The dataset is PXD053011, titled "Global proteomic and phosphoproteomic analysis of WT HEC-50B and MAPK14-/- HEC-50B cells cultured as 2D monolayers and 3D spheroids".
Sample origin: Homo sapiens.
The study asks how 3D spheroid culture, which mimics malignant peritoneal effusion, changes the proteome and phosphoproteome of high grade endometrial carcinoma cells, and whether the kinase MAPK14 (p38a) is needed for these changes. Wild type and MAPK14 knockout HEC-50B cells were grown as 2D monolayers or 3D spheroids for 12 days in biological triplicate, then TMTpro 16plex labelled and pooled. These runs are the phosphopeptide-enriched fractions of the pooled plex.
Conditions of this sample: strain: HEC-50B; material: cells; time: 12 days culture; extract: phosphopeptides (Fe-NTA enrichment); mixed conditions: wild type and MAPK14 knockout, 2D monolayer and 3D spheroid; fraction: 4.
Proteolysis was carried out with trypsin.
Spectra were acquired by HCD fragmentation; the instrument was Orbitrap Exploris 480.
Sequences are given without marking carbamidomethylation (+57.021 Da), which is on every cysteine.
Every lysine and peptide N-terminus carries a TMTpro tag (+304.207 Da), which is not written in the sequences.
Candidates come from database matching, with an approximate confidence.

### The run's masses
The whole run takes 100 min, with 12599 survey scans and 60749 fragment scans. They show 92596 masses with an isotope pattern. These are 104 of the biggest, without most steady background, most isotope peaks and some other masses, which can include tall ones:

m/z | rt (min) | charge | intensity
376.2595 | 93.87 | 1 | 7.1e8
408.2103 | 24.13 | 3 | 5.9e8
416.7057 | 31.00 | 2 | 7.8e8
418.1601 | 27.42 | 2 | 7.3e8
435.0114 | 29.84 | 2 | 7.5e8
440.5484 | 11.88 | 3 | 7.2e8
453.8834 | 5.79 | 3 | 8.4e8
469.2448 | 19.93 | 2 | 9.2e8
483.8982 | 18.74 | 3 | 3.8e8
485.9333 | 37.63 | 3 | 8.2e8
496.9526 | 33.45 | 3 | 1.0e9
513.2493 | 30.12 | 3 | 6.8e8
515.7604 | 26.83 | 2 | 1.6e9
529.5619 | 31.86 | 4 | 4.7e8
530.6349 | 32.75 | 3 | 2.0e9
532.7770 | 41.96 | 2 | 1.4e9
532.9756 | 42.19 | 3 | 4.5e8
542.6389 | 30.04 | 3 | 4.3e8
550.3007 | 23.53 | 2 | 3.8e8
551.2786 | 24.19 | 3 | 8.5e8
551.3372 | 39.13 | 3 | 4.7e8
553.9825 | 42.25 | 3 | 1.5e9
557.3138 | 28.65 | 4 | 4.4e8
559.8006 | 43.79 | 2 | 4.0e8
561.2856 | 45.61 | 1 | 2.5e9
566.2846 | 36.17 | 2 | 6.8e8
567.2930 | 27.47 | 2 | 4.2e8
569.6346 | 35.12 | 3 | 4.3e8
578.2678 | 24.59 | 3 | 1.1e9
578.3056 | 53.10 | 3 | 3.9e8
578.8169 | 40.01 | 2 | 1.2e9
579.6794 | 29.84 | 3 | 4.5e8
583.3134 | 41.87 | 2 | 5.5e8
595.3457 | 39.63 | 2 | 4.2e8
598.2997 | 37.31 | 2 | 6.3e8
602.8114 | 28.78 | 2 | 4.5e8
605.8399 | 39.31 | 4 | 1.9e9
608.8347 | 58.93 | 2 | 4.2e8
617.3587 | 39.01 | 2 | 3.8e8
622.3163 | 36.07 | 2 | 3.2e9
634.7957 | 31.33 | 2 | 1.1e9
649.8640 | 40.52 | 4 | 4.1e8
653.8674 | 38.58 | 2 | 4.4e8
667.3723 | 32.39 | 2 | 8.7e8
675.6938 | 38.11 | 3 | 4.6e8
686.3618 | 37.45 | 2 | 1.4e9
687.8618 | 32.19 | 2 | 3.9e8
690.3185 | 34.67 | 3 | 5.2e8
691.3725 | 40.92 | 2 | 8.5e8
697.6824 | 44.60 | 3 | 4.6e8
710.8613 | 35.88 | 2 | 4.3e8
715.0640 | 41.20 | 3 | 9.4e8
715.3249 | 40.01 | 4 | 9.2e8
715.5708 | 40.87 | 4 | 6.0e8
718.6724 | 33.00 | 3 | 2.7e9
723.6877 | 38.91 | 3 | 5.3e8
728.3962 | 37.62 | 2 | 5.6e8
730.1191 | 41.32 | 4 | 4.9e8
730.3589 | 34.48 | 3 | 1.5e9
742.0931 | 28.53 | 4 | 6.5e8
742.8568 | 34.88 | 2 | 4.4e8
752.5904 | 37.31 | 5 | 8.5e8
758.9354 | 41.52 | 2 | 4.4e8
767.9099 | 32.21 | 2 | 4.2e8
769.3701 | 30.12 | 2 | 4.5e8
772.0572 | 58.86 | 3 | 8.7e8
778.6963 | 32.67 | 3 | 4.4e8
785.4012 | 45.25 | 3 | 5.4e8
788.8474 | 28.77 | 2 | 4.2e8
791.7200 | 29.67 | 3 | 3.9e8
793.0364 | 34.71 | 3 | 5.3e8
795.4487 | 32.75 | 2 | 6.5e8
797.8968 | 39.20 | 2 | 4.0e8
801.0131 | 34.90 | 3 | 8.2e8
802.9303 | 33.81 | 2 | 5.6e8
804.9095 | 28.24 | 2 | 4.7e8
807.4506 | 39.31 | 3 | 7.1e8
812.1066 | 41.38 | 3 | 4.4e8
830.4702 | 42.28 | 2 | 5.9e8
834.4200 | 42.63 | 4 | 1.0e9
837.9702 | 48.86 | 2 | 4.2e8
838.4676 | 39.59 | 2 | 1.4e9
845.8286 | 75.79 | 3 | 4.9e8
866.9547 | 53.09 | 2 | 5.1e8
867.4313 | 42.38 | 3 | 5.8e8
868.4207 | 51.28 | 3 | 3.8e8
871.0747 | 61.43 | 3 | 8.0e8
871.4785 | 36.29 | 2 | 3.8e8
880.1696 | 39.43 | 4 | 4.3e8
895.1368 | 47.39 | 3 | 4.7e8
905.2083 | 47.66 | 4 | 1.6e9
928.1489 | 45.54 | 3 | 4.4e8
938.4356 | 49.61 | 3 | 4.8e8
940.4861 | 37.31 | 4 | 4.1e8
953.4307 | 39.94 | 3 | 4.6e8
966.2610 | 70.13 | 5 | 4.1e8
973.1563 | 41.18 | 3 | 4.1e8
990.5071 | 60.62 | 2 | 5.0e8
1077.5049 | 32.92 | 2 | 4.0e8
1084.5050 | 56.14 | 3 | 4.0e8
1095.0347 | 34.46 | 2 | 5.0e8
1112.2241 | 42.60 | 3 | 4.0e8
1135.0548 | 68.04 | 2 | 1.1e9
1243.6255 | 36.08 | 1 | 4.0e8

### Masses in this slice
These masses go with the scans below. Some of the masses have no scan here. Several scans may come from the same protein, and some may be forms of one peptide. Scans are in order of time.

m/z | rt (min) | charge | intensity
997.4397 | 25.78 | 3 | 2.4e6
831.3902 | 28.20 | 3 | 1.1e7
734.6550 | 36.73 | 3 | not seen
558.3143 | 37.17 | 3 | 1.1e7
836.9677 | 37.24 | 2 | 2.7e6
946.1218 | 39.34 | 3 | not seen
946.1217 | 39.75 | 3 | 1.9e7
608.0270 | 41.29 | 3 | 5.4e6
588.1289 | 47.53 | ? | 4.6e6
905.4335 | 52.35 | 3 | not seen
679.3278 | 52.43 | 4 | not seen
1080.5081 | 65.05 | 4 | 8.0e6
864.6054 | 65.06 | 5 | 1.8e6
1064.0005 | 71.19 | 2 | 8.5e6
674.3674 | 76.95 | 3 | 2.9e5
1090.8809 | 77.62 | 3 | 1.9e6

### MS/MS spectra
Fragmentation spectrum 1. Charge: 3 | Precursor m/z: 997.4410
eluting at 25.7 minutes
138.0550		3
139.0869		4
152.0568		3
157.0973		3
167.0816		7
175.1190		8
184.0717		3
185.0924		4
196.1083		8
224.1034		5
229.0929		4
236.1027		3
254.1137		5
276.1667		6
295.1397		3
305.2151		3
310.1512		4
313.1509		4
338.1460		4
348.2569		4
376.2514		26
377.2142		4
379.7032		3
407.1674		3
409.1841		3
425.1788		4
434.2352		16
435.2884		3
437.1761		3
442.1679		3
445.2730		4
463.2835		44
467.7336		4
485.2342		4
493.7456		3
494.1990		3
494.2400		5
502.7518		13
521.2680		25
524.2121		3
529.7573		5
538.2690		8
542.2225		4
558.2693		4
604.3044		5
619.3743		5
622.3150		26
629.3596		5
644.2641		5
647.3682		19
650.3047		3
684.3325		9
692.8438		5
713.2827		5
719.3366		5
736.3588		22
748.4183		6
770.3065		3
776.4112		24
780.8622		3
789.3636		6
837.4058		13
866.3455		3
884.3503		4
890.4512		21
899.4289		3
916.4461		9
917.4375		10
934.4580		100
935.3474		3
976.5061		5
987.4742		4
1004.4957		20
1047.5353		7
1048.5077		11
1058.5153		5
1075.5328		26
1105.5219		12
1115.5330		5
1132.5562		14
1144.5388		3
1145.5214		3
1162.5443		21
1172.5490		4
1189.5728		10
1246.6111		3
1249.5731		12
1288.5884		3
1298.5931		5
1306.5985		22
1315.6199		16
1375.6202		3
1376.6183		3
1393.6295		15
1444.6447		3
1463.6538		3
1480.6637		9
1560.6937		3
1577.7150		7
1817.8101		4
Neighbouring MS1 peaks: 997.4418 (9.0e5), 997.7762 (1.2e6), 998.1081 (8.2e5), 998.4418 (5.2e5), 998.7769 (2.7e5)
Leading candidate: ASPSENNAGGGS[+79.9663]PSSGSGGNPTNTSGTTR (firm, 99%)
Annotation: 934.46 [y(9)], 463.28 [b(2)], 622.32 [y(6)], 1075.53 [b(8)], 376.25 [b(1)], 521.27 [y(5)], 776.41 [b(5)], 1306.60 [y(14)], 736.36 [y(7)], 890.45 [b(6)], 1162.54 [y(12)], 1004.50 [b(7)], 647.37 [b(4)], 434.24 [y(4)], 1315.62 [b(12)-H3PO4], 1393.63 [y(15)], 1132.56 [b(9)], 837.41 [y(8)], 1249.57 [y(13)], 1105.52 [y(11)], 1048.51 [y(10)], 1189.57 [b(10)], 917.44 [y(9)-NH3], 1480.66 [y(16)], 916.45 [y(9)-H2O], 175.12 [y(1)], 167.08 [internal-SP-H2O], 1047.54 [a(8)], 1577.72 [y(17)], 789.36 [y(17)(2+)], 276.17 [y(2)], 748.42 [a(5)], 629.36 [b(4)-H2O], 976.51 [a(7)], 719.34 [y(7)-NH3], 604.30 [y(6)-H2O], 1115.53 [b(9)-NH3], 1058.52 [b(8)-NH3], 619.37 [a(4)], 987.47 [b(7)-NH3], 348.26 [a(1)], 467.73 [y(9)(2+)], 1817.81 [y(21)-H3PO4], 1172.55 [b(10)-NH3], 229.09 [internal-NN], 185.09 [internal-SP], 313.15 [internal-NPT], 377.21 [y(3)], 542.22 [internal-PSENN], 445.27 [b(2)-H2O], 295.14 [internal-NPT-H2O], 1376.62 [y(15)-H2O iso1], 435.29 [a(2)], 1145.52 [y(12)-NH3], 1288.59 [y(14)-H2O], 1560.69 [y(17)-NH3], 1375.62 [y(15)-H2O], 1144.54 [y(12)-H2O], 305.22 [whole tag], 157.10 [internal-SP-CO]

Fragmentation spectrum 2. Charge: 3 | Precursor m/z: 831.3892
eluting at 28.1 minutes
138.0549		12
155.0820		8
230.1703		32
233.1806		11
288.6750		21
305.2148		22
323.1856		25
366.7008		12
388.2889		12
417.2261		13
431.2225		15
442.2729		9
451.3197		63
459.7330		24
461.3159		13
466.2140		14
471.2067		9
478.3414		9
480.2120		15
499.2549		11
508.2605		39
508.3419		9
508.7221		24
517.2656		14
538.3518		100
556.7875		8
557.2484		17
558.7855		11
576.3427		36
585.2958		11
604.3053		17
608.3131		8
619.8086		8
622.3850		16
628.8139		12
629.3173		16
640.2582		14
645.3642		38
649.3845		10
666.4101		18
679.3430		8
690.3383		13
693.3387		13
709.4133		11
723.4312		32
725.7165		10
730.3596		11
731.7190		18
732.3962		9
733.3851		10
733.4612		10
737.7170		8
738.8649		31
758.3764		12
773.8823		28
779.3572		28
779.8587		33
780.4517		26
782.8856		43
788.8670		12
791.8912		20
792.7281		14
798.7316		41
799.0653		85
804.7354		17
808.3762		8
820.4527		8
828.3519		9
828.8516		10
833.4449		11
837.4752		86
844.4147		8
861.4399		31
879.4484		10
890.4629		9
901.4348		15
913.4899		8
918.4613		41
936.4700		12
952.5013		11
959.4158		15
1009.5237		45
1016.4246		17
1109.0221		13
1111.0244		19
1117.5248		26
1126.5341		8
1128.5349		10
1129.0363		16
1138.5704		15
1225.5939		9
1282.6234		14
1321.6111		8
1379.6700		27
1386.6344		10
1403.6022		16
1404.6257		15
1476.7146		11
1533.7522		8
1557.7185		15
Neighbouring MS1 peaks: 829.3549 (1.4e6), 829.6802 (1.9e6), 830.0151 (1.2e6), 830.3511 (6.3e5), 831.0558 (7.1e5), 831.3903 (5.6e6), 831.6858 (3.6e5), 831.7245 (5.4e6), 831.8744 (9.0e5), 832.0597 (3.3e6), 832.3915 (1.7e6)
Leading candidate: RDS[+79.9663]SEGPPGSEGDGGGQSK (good, 95%)
Annotation: 538.35 [y(2)], 837.48 [y(6)], 799.07 [parent-H3PO4(3+) iso1], 451.32 [y(1)], 1009.52 [y(8)], 918.46 [b(6)-H3PO4], 798.73 [parent-H3PO4(3+)], 508.26 [b(7)-H3PO4(2+)], 645.36 [b(3)-H3PO4], 576.34 [b(2)], 779.86 [b(13)-H3PO4(2+) iso1], 723.43 [y(4)], 738.86 [y(13)(2+)], 861.44 [b(5)-H3PO4], 779.36 [b(13)-H3PO4(2+)], 1379.67 [y(12)], 780.45 [y(5)], 323.19 [b(3)-H3PO4(2+)], 508.72 [b(6)(2+)], 459.73 [b(6)-H3PO4(2+)], 305.21 [whole tag], 288.68 [b(2)(2+)], 666.41 [y(3)], 557.25 [b(7)(2+)], 629.32 [b(10)-H3PO4(2+) iso1], 480.21 [b(5)(2+)], 431.22 [b(5)-H3PO4(2+)], 959.42 [b(5)], 1138.57 [y(9)], 1557.72 [b(13)-H3PO4], 1282.62 [y(11)], 690.34 [y(12)(2+)], 693.34 [b(11)-H3PO4(2+)], 461.32 [b(1)], 366.70 [b(4)-H3PO4(2+)], 758.38 [y(14)-H2O(2+)], 628.81 [b(10)-H3PO4(2+)], 585.30 [b(9)-H3PO4(2+)], 730.36 [y(13)-NH3(2+)], 952.50 [y(7)], 1476.71 [y(13)], 649.38 [y(3)-NH3], 828.85 [b(13)(2+) iso1], 732.40 [b(4)-H3PO4], 828.35 [b(13)(2+)], 1225.59 [y(10)], 471.21 [b(5)-H2O(2+)], 556.79 [b(8)-H3PO4(2+)], 155.08 [internal-GP], 820.45 [y(6)-NH3], 1533.75 [y(14)]

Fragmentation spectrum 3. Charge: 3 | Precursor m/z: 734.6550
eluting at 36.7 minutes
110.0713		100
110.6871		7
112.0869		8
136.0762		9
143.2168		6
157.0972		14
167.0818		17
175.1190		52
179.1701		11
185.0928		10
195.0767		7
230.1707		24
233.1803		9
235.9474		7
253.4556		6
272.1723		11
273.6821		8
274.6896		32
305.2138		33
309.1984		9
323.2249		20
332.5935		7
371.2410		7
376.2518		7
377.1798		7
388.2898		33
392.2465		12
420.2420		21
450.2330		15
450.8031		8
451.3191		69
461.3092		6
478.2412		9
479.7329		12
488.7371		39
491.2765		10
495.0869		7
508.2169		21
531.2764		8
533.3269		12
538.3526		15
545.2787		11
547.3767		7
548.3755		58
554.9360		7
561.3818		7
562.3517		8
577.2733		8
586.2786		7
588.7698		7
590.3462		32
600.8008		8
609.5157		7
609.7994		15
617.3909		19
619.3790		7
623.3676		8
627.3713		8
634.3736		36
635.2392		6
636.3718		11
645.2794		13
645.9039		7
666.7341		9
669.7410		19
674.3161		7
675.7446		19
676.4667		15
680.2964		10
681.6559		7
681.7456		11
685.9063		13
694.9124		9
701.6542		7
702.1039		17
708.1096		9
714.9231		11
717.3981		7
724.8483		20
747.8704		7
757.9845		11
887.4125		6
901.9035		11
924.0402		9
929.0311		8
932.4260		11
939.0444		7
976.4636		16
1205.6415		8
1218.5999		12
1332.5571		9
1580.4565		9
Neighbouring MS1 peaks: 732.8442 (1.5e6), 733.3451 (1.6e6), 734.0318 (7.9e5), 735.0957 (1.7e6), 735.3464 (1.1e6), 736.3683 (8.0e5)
Leading candidate: DLTHS[+79.9663]DSESSLHMSDR isolated at M+1 (good, 95%)
Annotation: 110.07 [imm H], 175.12 [y(1)], 634.37 [b(3)], 305.21 [whole tag], 420.24 [b(1)], 508.22 [y(4)], 645.28 [y(5)], 533.33 [b(2)], 392.25 [a(1)], 932.43 [y(8)], 1332.56 [y(12)-H3PO4], 478.24 [b(6)-H3PO4(2+)], 112.09 [imm R-NH3], 377.18 [y(3)], 586.28 [b(8)-H3PO4(2+)]

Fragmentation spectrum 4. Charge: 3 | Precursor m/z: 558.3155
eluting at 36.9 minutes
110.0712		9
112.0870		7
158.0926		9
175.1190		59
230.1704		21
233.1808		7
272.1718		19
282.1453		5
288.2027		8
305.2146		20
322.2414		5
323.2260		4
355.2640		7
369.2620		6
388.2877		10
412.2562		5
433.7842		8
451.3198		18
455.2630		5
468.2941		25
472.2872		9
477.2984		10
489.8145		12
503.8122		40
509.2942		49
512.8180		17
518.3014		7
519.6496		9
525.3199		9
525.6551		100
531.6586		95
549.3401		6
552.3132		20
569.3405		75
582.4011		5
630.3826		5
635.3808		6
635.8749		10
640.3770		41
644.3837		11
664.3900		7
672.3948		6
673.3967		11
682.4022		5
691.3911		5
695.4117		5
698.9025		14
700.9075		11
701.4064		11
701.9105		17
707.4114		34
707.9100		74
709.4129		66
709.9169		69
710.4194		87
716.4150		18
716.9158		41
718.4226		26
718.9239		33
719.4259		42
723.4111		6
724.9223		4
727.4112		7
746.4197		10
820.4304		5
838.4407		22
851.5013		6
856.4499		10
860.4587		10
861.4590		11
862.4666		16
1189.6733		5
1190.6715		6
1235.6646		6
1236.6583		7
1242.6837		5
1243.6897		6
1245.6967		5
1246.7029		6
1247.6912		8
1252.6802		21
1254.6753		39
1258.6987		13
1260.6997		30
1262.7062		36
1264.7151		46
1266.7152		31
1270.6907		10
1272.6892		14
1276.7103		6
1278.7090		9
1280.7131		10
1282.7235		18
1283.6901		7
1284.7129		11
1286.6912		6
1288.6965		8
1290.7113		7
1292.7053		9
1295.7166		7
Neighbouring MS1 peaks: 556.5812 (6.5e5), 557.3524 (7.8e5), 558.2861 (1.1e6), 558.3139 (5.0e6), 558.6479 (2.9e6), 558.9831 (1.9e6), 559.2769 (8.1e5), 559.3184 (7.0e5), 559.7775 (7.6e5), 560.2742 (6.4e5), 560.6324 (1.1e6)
Leading candidate: KES[+79.9663]APPSLR (good, 95%)
Annotation: 525.66 [parent-H3PO4(3+)], 569.34 [y(5)], 175.12 [y(1)], 640.38 [y(6)], 503.81 [b(4)-H3PO4(2+)], 468.29 [b(3)-H3PO4(2+)], 838.44 [y(8)-H3PO4], 552.31 [parent-H2O(3+)], 305.21 [whole tag], 644.38 [b(7)-H3PO4(2+)], 472.29 [y(4)], 158.09 [y(1)-NH3], 288.20 [y(2)], 433.78 [b(2)(2+)], 112.09 [imm R-NH3], 369.26 [b(1)(2+)], 455.26 [y(4)-NH3], 282.15 [internal-PPS]

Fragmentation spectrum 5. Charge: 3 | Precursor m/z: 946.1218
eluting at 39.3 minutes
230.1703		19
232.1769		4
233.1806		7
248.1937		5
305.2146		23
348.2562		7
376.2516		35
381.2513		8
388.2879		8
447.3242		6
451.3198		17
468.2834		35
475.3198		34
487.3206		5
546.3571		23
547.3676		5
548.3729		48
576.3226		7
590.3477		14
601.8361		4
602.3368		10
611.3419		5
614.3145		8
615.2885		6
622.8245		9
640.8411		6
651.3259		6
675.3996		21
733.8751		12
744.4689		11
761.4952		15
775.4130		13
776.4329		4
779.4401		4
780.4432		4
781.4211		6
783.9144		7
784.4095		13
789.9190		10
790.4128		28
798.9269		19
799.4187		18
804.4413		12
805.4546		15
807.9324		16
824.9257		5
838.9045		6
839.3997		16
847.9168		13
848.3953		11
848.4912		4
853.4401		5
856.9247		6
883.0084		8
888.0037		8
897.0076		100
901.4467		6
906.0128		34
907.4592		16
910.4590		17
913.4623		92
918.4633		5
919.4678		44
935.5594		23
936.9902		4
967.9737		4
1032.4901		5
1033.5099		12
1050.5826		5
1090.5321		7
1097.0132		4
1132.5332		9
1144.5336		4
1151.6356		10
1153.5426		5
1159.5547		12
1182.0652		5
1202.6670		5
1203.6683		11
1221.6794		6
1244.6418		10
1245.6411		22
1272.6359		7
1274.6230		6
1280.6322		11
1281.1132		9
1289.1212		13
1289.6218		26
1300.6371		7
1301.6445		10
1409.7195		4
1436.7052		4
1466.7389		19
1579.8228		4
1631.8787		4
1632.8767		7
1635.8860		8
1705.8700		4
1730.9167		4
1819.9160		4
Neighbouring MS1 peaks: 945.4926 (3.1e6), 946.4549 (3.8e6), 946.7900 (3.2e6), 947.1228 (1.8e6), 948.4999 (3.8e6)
Leading candidate: AVAEEDNGS[+79.9663]IGEETDSSPGRK (firm, 99%)
Annotation: 913.46 [parent-H3PO4(3+)], 919.47 [b(6)], 468.28 [y(6)(2+)], 376.25 [b(1)], 475.32 [b(2)], 790.41 [y(12)(2+)], 546.36 [b(3)], 935.56 [y(6)], 305.21 [whole tag], 675.40 [b(4)], 1466.74 [y(11)], 451.32 [y(1)], 910.46 [y(15)-H3PO4(2+)], 761.50 [y(4)], 1159.55 [b(9)-H3PO4], 733.88 [y(11)(2+)], 804.44 [b(5)], 1033.51 [b(7)], 744.47 [y(4)-NH3], 1151.64 [y(8)], 1132.53 [y(19)-H3PO4(2+)], 381.25 [y(4)(2+)], 348.26 [a(1)], 1272.64 [b(10)-H3PO4], 1090.53 [b(8)], 576.32 [y(8)(2+)], 640.84 [y(9)(2+)], 447.32 [a(2)], 853.44 [y(14)-H3PO4(2+)], 1182.07 [y(20)-H3PO4(2+)], 824.93 [y(13)-H3PO4(2+)], 1050.58 [y(7)], 1032.49 [y(17)-H3PO4(2+)], 1819.92 [y(15)-H3PO4], 1409.72 [y(10)], 967.97 [y(16)-H3PO4(2+)], 1097.01 [y(18)-H3PO4(2+)], 1144.53 [b(20)-H3PO4(2+)], 1579.82 [y(12)], 1705.87 [y(14)-H3PO4]

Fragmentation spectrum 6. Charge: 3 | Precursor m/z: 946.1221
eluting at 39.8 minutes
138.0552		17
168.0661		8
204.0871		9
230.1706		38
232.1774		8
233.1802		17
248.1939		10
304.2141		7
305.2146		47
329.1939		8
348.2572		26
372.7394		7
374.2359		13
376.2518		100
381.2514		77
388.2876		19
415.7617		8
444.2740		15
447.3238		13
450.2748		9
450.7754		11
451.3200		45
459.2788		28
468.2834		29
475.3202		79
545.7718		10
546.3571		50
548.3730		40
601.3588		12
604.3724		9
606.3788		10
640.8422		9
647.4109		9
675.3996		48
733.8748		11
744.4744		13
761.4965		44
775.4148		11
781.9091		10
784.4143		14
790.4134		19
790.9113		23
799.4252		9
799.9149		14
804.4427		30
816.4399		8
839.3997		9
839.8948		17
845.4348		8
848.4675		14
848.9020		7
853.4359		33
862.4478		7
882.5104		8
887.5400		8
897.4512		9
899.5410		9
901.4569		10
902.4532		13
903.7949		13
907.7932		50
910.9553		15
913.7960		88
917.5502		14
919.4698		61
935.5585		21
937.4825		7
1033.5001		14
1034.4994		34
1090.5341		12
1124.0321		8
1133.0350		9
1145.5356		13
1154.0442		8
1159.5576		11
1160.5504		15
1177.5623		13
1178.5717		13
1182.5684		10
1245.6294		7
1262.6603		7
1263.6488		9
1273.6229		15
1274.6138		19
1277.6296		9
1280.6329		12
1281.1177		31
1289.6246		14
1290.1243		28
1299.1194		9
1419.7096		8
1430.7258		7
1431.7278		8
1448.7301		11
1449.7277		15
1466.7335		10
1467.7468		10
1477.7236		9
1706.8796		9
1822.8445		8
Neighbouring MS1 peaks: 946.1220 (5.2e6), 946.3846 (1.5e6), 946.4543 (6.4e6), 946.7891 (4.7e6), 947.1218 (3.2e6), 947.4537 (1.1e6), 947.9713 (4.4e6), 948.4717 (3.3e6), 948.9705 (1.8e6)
Same precursor as scan 5 and at about the same time. Shared peaks include that scan's y(4), y(4)(2+), y(6), y(6)(2+), y(9)(2+), y(11), y(11)(2+) and y(12)(2+).
Leading candidate: AVAEEDNGS[+79.9663]IGEETDSSPGRK (fair, 80%) / AVAEEDNGSIGEETDSS[+79.9663]PGRK (speculative, 15%)
Localization is not certain.
Annotation (first sequence): 376.25 [b(1)], 475.32 [b(2)], 381.25 [y(4)(2+)], 919.47 [b(6)], 546.36 [b(3)], 675.40 [b(4)], 305.21 [whole tag], 451.32 [y(1)], 761.50 [y(4)], 853.44 [y(14)-H3PO4(2+)], 804.44 [b(5)], 468.28 [y(6)(2+)], 459.28 [y(6)-H2O(2+)], 348.26 [a(1)], 790.91 [y(12)(2+) iso1], 935.56 [y(6)], 790.41 [y(12)(2+)], 1449.73 [y(11)-H2O iso1], 917.55 [y(6)-H2O], 744.47 [y(4)-NH3], 447.32 [a(2)], 1090.53 [b(8)], 1448.73 [y(11)-H2O], 733.87 [y(11)(2+)], 1159.56 [b(9)-H3PO4], 1467.75 [y(11) iso1], 1466.73 [y(11)], 781.91 [y(12)-NH3(2+)], 901.46 [b(6)-H2O], 1263.65 [y(9)-NH3], 647.41 [y(3)-NH3], 640.84 [y(9)(2+)], 415.76 [y(5)-H2O(2+)], 1262.66 [y(9)-H2O], 304.21 [y(2)(2+)], 372.74 [y(4)-NH3(2+)]

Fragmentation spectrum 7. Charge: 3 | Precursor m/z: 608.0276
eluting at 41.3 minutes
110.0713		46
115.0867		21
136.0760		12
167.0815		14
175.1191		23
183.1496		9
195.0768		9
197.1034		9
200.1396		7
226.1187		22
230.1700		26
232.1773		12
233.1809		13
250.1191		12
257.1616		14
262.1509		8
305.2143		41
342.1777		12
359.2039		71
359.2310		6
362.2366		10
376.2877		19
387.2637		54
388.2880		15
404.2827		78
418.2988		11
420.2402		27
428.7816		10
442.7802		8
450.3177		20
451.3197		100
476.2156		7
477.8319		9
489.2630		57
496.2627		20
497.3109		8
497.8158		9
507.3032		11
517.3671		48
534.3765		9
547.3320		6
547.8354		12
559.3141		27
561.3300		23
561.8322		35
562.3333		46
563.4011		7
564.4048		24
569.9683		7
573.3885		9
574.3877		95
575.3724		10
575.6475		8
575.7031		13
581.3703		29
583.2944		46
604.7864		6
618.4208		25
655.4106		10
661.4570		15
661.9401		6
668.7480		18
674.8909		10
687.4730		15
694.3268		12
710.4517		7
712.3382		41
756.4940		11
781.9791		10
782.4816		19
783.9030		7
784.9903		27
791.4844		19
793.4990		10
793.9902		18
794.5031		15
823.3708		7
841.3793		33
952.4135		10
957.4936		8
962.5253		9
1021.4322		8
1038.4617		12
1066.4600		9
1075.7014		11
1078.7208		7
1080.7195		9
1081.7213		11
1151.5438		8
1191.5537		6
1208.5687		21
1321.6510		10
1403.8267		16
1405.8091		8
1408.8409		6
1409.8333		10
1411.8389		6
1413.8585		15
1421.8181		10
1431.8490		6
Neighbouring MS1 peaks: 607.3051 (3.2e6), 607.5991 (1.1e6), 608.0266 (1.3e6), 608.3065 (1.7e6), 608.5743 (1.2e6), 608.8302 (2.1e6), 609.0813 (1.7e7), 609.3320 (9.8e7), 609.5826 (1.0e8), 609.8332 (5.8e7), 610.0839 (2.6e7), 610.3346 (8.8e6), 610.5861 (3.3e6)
Leading candidate: DS[+79.9663]PALAKK (fair, 70%) / other (speculative, 30%)
Annotation: 451.32 [y(1)], 489.26 [b(2)-H3PO4], 305.21 [whole tag], 420.24 [b(1)], 618.42 [y(6)(2+)], 575.70 [parent-H3PO4(3+) iso1], 575.37 [parent-H3PO4(3+)], 534.38 [y(4)(2+)], 477.83 [y(3)(2+)]

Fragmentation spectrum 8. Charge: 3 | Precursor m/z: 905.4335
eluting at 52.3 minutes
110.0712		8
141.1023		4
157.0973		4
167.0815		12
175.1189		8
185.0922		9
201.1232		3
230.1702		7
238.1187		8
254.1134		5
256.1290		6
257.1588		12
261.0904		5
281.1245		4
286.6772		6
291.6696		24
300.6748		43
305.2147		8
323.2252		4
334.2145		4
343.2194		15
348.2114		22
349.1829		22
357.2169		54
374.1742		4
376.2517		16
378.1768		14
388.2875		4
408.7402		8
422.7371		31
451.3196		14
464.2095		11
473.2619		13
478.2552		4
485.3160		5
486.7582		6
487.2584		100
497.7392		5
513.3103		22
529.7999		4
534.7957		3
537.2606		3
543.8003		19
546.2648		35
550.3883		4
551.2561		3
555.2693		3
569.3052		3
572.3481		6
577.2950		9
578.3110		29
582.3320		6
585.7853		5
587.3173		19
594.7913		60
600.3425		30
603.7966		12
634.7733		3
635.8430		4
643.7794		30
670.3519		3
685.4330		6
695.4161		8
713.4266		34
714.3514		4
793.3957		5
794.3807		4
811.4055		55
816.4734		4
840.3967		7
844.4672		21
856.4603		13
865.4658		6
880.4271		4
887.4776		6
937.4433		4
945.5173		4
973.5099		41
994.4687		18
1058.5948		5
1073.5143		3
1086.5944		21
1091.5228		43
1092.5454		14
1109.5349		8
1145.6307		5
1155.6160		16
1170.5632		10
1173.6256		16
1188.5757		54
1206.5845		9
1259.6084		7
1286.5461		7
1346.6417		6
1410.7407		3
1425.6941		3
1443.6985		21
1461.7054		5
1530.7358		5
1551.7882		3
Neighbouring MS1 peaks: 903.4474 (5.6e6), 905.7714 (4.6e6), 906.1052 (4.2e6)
Leading candidate: AHSLMELSPSAPPGGS[+79.9663]PHLDSSR (firm, 99%)
Annotation: 487.26 [b(6)(2+)], 594.79 [y(12)-H3PO4(2+)], 811.41 [y(7)], 1188.58 [y(12)-H3PO4], 357.22 [b(4)(2+)], 300.67 [b(3)(2+)], 1091.52 [y(11)-H3PO4], 973.51 [b(6)], 546.26 [y(11)-H3PO4(2+)], 713.43 [b(4)], 422.74 [b(5)(2+)], 600.34 [b(3)], 643.78 [y(12)(2+)], 578.31 [b(8)-H2O(2+)], 291.67 [b(3)-H2O(2+)], 348.21 [b(4)-H2O(2+)], 349.18 [y(3)], 513.31 [b(2)], 844.47 [b(5)], 1443.70 [y(15)-H3PO4], 1086.59 [b(7)], 587.32 [b(8)(2+)], 543.80 [b(7)(2+)], 994.47 [y(10)-H3PO4], 1173.63 [b(8)], 376.25 [b(1)], 1155.62 [b(8)-H2O], 257.16 [b(2)(2+)], 167.08 [internal-SP-H2O], 464.21 [y(4)], 185.09 [internal-SP], 577.30 [y(5)], 175.12 [y(1)], 305.21 [whole tag], 110.07 [imm H], 695.42 [b(4)-H2O], 238.12 [internal-PSA-H2O], 1259.61 [y(13)-H3PO4], 1286.55 [y(12)], 685.43 [a(4)], 256.13 [internal-PSA], 572.35 [a(3)], 582.33 [b(3)-H2O], 1346.64 [y(14)-H3PO4], 497.74 [y(10)-H3PO4(2+)], 1530.74 [y(16)-H3PO4], 793.40 [y(7)-H2O], 261.09 [internal-ME], 485.32 [a(2)], 1058.59 [a(7)], 1145.63 [a(8)], 945.52 [a(6)], 478.26 [b(6)-H2O(2+)], 635.84 [b(9)(2+)], 714.35 [y(6)], 937.44 [y(9)-H3PO4], 794.38 [y(7)-NH3], 157.10 [internal-SP-CO], 880.43 [y(8)-H3PO4], 374.17 [internal-LME], 816.47 [a(5)], 201.12 [internal-SL], 670.35 [b(10)-H2O(2+)], 634.77 [y(12)-H2O(2+)], 534.80 [b(7)-H2O(2+)], 1410.74 [b(11)-H2O]

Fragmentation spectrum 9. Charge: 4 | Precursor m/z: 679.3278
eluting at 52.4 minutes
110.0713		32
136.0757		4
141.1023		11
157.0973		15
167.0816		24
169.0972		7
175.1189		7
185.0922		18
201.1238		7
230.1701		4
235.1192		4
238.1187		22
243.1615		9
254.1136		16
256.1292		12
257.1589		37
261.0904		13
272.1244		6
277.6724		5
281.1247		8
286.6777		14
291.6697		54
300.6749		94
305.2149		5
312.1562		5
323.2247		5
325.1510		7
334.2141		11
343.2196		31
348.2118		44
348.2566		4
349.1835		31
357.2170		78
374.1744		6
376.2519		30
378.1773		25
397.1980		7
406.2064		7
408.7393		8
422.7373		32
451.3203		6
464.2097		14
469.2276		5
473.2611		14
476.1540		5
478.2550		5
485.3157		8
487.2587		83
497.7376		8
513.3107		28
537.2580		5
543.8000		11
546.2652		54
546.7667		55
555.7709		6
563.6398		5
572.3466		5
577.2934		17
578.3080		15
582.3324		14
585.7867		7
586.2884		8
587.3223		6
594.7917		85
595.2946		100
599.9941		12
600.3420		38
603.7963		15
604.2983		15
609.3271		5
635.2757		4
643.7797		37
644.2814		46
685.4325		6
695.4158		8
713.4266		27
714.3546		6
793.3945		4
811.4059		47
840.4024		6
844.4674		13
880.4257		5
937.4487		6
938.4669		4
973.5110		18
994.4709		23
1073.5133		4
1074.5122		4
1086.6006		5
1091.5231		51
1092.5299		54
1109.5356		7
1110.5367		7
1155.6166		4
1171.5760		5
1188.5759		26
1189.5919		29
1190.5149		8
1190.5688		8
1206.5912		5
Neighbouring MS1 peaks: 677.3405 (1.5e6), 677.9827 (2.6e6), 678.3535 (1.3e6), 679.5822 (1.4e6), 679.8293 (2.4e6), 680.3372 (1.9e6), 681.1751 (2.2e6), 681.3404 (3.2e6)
Same neutral mass as scan 8, at another charge and at about the same time. Shared peaks include scan 8's b(8)(2+), y(1), y(3), y(4), y(5), y(6), y(7) and y(12)(2+).
Leading candidate: AHSLMELSPSAPPGGS[+79.9663]PHLDSSR (firm, 99%)
Annotation: 595.29 [y(12)-H3PO4(2+) iso1], 300.67 [b(3)(2+)], 594.79 [y(12)-H3PO4(2+)], 487.26 [b(6)(2+)], 357.22 [b(4)(2+)], 546.77 [y(11)-H3PO4(2+) iso1], 546.27 [y(11)-H3PO4(2+)], 1092.53 [y(11)-H3PO4 iso1], 291.67 [b(3)-H2O(2+)], 1091.52 [y(11)-H3PO4], 811.41 [y(7)], 644.28 [y(12)(2+) iso1], 348.21 [b(4)-H2O(2+)], 600.34 [b(3)], 257.16 [b(2)(2+)], 643.78 [y(12)(2+)], 110.07 [imm H], 422.74 [b(5)(2+)], 349.18 [y(3)], 376.25 [b(1)], 513.31 [b(2)], 713.43 [b(4)], 1188.58 [y(12)-H3PO4], 167.08 [internal-SP-H2O], 994.47 [y(10)-H3PO4], 238.12 [internal-PSA-H2O], 185.09 [internal-SP], 973.51 [b(6)], 577.29 [y(5)], 254.11 [internal-SPS-H2O], 578.31 [b(8)-H2O(2+)], 157.10 [internal-SP-CO], 464.21 [y(4)], 582.33 [b(3)-H2O], 261.09 [internal-ME], 844.47 [b(5)], 256.13 [internal-PSA], 543.80 [b(7)(2+)], 141.10 [internal-AP-CO], 497.74 [y(10)-H3PO4(2+)], 695.42 [b(4)-H2O], 485.32 [a(2)], 175.12 [y(1)], 169.10 [internal-AP], 406.21 [y(7)(2+)], 397.20 [y(7)-H2O(2+)], 201.12 [internal-SL], 685.43 [a(4)], 937.45 [y(9)-H3PO4], 587.32 [b(8)(2+)], 374.17 [internal-LME], 272.12 [internal-SPS], 714.35 [y(6)], 1086.60 [b(7)], 305.21 [whole tag], 478.26 [b(6)-H2O(2+)], 572.35 [a(3)], 880.43 [y(8)-H3PO4], 476.15 [internal-PPGGS[+79.9663]], 469.23 [y(9)-H3PO4(2+)], 793.39 [y(7)-H2O], 235.12 [internal-PH], 348.26 [a(1)], 1155.62 [b(8)-H2O]

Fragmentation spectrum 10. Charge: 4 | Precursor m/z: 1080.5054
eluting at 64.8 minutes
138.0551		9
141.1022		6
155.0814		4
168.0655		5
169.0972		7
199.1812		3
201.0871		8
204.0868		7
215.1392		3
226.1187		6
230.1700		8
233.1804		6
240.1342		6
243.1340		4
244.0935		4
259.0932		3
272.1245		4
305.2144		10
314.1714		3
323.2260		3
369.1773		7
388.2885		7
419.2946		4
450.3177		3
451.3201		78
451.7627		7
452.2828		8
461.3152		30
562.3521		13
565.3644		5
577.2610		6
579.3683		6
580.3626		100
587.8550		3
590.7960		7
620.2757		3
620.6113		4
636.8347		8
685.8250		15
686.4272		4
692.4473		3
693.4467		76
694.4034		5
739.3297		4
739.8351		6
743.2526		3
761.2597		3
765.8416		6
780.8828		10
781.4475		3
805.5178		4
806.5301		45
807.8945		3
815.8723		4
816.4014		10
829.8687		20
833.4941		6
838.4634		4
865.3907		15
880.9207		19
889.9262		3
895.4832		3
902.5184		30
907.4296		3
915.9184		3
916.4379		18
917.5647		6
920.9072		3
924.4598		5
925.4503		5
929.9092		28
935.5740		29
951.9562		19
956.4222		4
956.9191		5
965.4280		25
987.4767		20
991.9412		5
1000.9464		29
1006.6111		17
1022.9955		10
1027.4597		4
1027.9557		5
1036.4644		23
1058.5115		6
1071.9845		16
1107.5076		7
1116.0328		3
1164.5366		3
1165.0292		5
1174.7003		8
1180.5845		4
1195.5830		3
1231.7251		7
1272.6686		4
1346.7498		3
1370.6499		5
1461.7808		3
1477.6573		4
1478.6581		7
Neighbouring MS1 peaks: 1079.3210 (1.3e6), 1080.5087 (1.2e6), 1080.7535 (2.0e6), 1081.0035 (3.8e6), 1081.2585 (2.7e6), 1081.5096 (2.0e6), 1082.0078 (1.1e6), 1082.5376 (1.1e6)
Leading candidate: RPQFS[+79.9663]PTGDCQAEAAAAANGTGGEEDDGPAAELLEK (firm, 99%)
Annotation: 580.36 [y(2)], 451.32 [y(1)], 693.45 [y(3)], 806.53 [y(4)], 461.32 [b(1)], 902.52 [b(5)-H3PO4], 1000.95 [b(15)(2+)], 935.57 [y(5)], 929.91 [b(13)(2+)], 965.43 [b(14)(2+)], 1036.46 [b(16)(2+)], 829.87 [b(11)(2+)], 987.48 [b(16)-H3PO4(2+)], 951.96 [b(15)-H3PO4(2+)], 880.92 [b(13)-H3PO4(2+)], 916.44 [b(14)-H3PO4(2+)], 1006.61 [y(6)], 1071.98 [b(17)(2+)], 685.83 [b(9)(2+)], 865.39 [b(12)(2+)], 562.35 [y(2)-H2O], 816.40 [b(12)-H3PO4(2+)], 305.21 [whole tag], 780.88 [b(11)-H3PO4(2+)], 1023.00 [b(17)-H3PO4(2+)], 201.09 [internal-AE], 636.83 [b(9)-H3PO4(2+)], 1174.70 [y(8)], 451.76 [b(5)-H3PO4(2+)], 369.18 [internal-PAAE], 169.10 [internal-PA], 1107.51 [b(18)(2+)], 1231.73 [y(9)], 590.80 [b(7)-H2O(2+)], 240.13 [internal-PAA], 833.49 [b(4)], 917.56 [y(5)-H2O], 1058.51 [b(18)-H3PO4(2+)], 141.10 [internal-PA-CO], 226.12 [internal-PQ], 765.84 [b(10)(2+)], 1027.96 [b(16)-NH3(2+)], 1370.65 [b(9)], 956.92 [b(14)-NH3(2+)], 991.94 [b(15)-H2O(2+)], 155.08 [internal-GP], 1272.67 [b(9)-H3PO4], 243.13 [internal-EL], 686.43 [b(3)], 1027.46 [b(16)-H2O(2+)], 1180.58 [b(7)-H2O], 272.12 [internal-AEA], 956.42 [b(14)-H2O(2+)], 244.09 [internal-GGE], 920.91 [b(13)-H2O(2+)], 1195.58 [y(22)(2+)], 314.17 [internal-AEL], 1116.03 [y(20)-NH3(2+)], 587.86 [y(8)(2+)], 1346.75 [y(10)], 215.14 [internal-EL-CO], 259.09 [internal-EE], 1461.78 [y(11)]

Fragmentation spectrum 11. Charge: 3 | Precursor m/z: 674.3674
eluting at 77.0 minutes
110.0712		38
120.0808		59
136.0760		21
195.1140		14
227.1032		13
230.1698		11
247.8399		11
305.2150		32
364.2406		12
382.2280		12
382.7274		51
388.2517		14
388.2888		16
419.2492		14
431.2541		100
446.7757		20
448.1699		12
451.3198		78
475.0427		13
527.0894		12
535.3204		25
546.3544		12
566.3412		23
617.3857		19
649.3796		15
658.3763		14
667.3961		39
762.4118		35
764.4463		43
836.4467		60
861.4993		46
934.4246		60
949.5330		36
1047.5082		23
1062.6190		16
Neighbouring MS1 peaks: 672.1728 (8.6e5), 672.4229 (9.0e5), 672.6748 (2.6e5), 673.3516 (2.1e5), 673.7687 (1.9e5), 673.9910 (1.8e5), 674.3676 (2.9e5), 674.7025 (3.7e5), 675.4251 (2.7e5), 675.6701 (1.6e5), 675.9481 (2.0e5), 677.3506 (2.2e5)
Leading candidate: T[+79.9663]FVSDLLPPTDK (good, 85%) / TFVS[+79.9663]DLLPPTDK (speculative, 15%)
Localization is not certain.
Annotation (first sequence): 431.25 [y(5)(2+)], 451.32 [y(1)], 836.45 [b(5)-H3PO4], 934.42 [b(5)], 120.08 [imm F], 382.73 [y(4)(2+)], 861.50 [y(5)], 764.45 [y(4)], 667.40 [y(3)], 949.53 [b(6)-H3PO4], 305.22 [whole tag], 535.32 [b(2)-H3PO4], 566.34 [y(2)], 1047.51 [b(6)], 1062.62 [b(7)-H3PO4], 649.38 [y(3)-H2O], 195.11 [internal-PP]

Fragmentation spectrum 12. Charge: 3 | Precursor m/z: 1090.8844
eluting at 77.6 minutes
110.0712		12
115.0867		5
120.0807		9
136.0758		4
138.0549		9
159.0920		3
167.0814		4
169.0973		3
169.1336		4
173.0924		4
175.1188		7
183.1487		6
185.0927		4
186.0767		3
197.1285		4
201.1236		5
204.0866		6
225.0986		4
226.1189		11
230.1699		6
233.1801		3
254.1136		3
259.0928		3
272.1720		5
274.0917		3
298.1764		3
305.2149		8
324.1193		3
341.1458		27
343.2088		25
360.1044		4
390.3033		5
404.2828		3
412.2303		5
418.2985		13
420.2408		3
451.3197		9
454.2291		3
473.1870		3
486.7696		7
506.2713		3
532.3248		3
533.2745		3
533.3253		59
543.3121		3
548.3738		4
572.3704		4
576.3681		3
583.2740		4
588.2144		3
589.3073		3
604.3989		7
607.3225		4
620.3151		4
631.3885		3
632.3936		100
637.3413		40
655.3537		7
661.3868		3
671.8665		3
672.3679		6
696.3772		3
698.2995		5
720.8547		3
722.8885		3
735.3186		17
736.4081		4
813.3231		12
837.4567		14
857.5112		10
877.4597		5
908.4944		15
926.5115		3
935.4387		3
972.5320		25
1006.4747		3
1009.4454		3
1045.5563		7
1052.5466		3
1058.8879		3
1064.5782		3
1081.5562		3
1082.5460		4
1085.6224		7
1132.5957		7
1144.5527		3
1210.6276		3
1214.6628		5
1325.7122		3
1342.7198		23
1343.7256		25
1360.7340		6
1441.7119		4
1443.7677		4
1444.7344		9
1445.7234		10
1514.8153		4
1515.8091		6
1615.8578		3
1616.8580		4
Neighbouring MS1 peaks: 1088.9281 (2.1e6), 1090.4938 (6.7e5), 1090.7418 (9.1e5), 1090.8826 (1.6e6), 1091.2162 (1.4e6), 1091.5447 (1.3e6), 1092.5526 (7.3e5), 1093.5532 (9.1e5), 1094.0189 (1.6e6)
Leading candidate: IDVPQDLEDDLTATPLSHATVPQS[+79.9663]PAR (firm, 99%)
Annotation: 632.39 [b(3)], 533.33 [b(2)], 637.34 [y(6)-H3PO4], 341.15 [internal-PQD], 343.21 [y(3)], 1343.73 [y(13)-H3PO4 iso1], 972.53 [b(6)], 1342.72 [y(13)-H3PO4], 735.32 [y(6)], 908.49 [y(9)-H3PO4], 837.46 [y(8)-H3PO4], 418.30 [b(1)], 110.07 [imm H], 226.12 [internal-PQ], 857.51 [b(5)], 305.21 [whole tag], 1085.62 [b(7)], 175.12 [y(1)], 1132.60 [y(11)-H3PO4], 604.40 [a(3)], 1045.56 [y(10)-H3PO4], 1515.81 [y(15)-H3PO4 iso1], 698.30 [internal-PQDLED], 1214.66 [b(8)], 390.30 [a(1)], 412.23 [y(4)-H3PO4], 201.12 [internal-LS], 197.13 [internal-VP], 736.41 [y(7)-H3PO4], 360.10 [internal-EDD], 173.09 [internal-TA], 169.13 [internal-VP-CO], 1514.82 [y(15)-H3PO4], 583.27 [internal-PQDLE], 1443.77 [y(14)-H3PO4], 607.32 [internal-PLSHAT], 1616.86 [y(16)-H3PO4 iso1], 225.10 [internal-SH], 298.18 [internal-PLS], 506.27 [internal-PLSHA], 454.23 [internal-PQDL], 169.10 [internal-PA], 473.19 [internal-DLED], 935.44 [y(8)], 720.85 [y(13)(2+)], 1615.86 [y(16)-H3PO4], 671.87 [y(13)-H3PO4(2+)], 1006.47 [y(9)]

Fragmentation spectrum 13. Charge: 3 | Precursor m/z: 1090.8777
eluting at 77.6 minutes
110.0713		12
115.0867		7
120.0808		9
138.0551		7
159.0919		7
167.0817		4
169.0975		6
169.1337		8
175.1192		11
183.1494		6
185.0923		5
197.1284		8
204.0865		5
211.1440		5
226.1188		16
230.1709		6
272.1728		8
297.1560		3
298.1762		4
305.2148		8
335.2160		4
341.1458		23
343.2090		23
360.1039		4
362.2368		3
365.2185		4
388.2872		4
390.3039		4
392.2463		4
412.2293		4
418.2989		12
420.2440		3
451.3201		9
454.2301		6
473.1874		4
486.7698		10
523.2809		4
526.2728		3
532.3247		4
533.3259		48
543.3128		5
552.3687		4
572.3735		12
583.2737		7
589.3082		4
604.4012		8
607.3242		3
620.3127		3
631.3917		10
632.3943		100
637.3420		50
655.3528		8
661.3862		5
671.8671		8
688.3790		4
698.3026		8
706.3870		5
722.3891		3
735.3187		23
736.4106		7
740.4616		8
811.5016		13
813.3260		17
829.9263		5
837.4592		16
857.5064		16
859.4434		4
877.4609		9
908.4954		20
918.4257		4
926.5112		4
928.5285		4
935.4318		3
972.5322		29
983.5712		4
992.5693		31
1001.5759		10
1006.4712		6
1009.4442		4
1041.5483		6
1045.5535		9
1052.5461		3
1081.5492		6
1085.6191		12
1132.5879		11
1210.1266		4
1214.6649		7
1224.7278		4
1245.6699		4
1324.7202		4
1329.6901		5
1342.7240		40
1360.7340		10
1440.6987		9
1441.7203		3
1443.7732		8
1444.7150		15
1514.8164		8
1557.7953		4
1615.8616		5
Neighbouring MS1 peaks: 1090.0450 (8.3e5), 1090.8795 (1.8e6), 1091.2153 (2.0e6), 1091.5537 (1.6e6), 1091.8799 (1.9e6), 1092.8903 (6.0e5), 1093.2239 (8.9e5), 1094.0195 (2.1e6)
Same precursor as scan 12 and at about the same time. The peaks in common include scan 12's b(6), b(7), b(8), y(1), y(3), y(6), y(8) and y(9).
Leading candidate: IDVPQDLEDDLTATPLSHATVPQS[+79.9663]PAR (firm, 99%)
Annotation: 632.39 [b(3)], 637.34 [y(6)-H3PO4], 533.33 [b(2)], 1342.72 [y(13)-H3PO4], 972.53 [b(6)], 735.32 [y(6)], 341.15 [internal-PQD], 343.21 [y(3)], 908.50 [y(9)-H3PO4], 837.46 [y(8)-H3PO4], 226.12 [internal-PQ], 857.51 [b(5)], 1444.72 [b(10)], 418.30 [b(1)], 110.07 [imm H], 1085.62 [b(7)], 175.12 [y(1)], 1132.59 [y(11)-H3PO4], 1045.55 [y(10)-H3PO4], 1440.70 [y(13)], 305.21 [whole tag], 671.87 [y(13)-H3PO4(2+)], 1443.77 [y(14)-H3PO4], 604.40 [a(3)], 169.13 [internal-VP-CO], 197.13 [internal-VP], 698.30 [internal-PQDLED], 1514.82 [y(15)-H3PO4], 1214.66 [b(8)], 736.41 [y(7)-H3PO4], 583.27 [internal-PQDLE], 183.15 [internal-PL-CO], 454.23 [internal-PQDL], 1006.47 [y(9)], 169.10 [internal-PA], 1615.86 [y(16)-H3PO4], 211.14 [internal-PL], 1329.69 [b(9)], 473.19 [internal-DLED], 412.23 [y(4)-H3PO4], 390.30 [a(1)], 523.28 [y(10)-H3PO4(2+)], 1210.13 [b(20)-H2O(2+)], 1245.67 [y(12)-H3PO4], 1557.80 [b(11)], 360.10 [internal-EDD], 298.18 [internal-PLS], 722.39 [y(14)-H3PO4(2+)], 935.43 [y(8)], 607.32 [internal-PLSHAT]

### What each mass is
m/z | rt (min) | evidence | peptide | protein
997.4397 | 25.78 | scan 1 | ASPSENNAGGGS[+79.9663]PSSGSGGNPTNTSGTTR | SNRK
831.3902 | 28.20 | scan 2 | RDS[+79.9663]SEGPPGSEGDGGGQSK | SNRK
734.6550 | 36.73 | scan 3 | DLTHS[+79.9663]DSESSLHMSDR isolated at M+1 | STIM1
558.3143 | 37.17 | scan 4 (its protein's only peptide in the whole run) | KES[+79.9663]APPSLR | HDAC7 (rests on one peptide)
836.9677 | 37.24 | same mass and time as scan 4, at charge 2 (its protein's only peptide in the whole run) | KES[+79.9663]APPSLR | HDAC7 (rests on one peptide)
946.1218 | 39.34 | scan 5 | AVAEEDNGS[+79.9663]IGEETDSSPGRK | STIM1
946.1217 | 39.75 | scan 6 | AVAEEDNGS[+79.9663]IGEETDSSPGRK (site uncertain) | STIM1
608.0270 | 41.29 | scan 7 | DS[+79.9663]PALAKK (uncertain) | STIM1, if the peptide is right
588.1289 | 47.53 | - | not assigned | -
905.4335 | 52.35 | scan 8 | AHSLMELSPSAPPGGS[+79.9663]PHLDSSR | STIM1
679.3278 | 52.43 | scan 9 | AHSLMELSPSAPPGGS[+79.9663]PHLDSSR | STIM1
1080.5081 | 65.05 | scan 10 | RPQFS[+79.9663]PTGDCQAEAAAAANGTGGEEDDGPAAELLEK | HEATR3
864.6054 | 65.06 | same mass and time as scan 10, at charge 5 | RPQFS[+79.9663]PTGDCQAEAAAAANGTGGEEDDGPAAELLEK | HEATR3
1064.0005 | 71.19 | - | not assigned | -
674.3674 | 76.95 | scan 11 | T[+79.9663]FVSDLLPPTDK (site uncertain) | HEATR3
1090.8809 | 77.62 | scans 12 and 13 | IDVPQDLEDDLTATPLSHATVPQS[+79.9663]PAR | SNRK

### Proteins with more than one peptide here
- Scans 1, 2, 12 and 13: 3 peptides of SNF-related serine/threonine-protein kinase (SNRK, Q9NRH2). These scans cover residues 367-393, 567-585 and 596-624 of its 765 residues.
- Scans 3, 5, 6, 8 and 9: 3 peptides of Stromal interaction molecule 1 (STIM1, Q13586). These scans cover residues 515-530, 593-615 and 652-672 of its 685 residues. Scan 7 may belong here too.
- Scans 10 and 11: 2 peptides of HEAT repeat-containing protein 3 (HEATR3, Q7Z4Q2). These scans cover residues 11-46 and 340-351 of its 680 residues.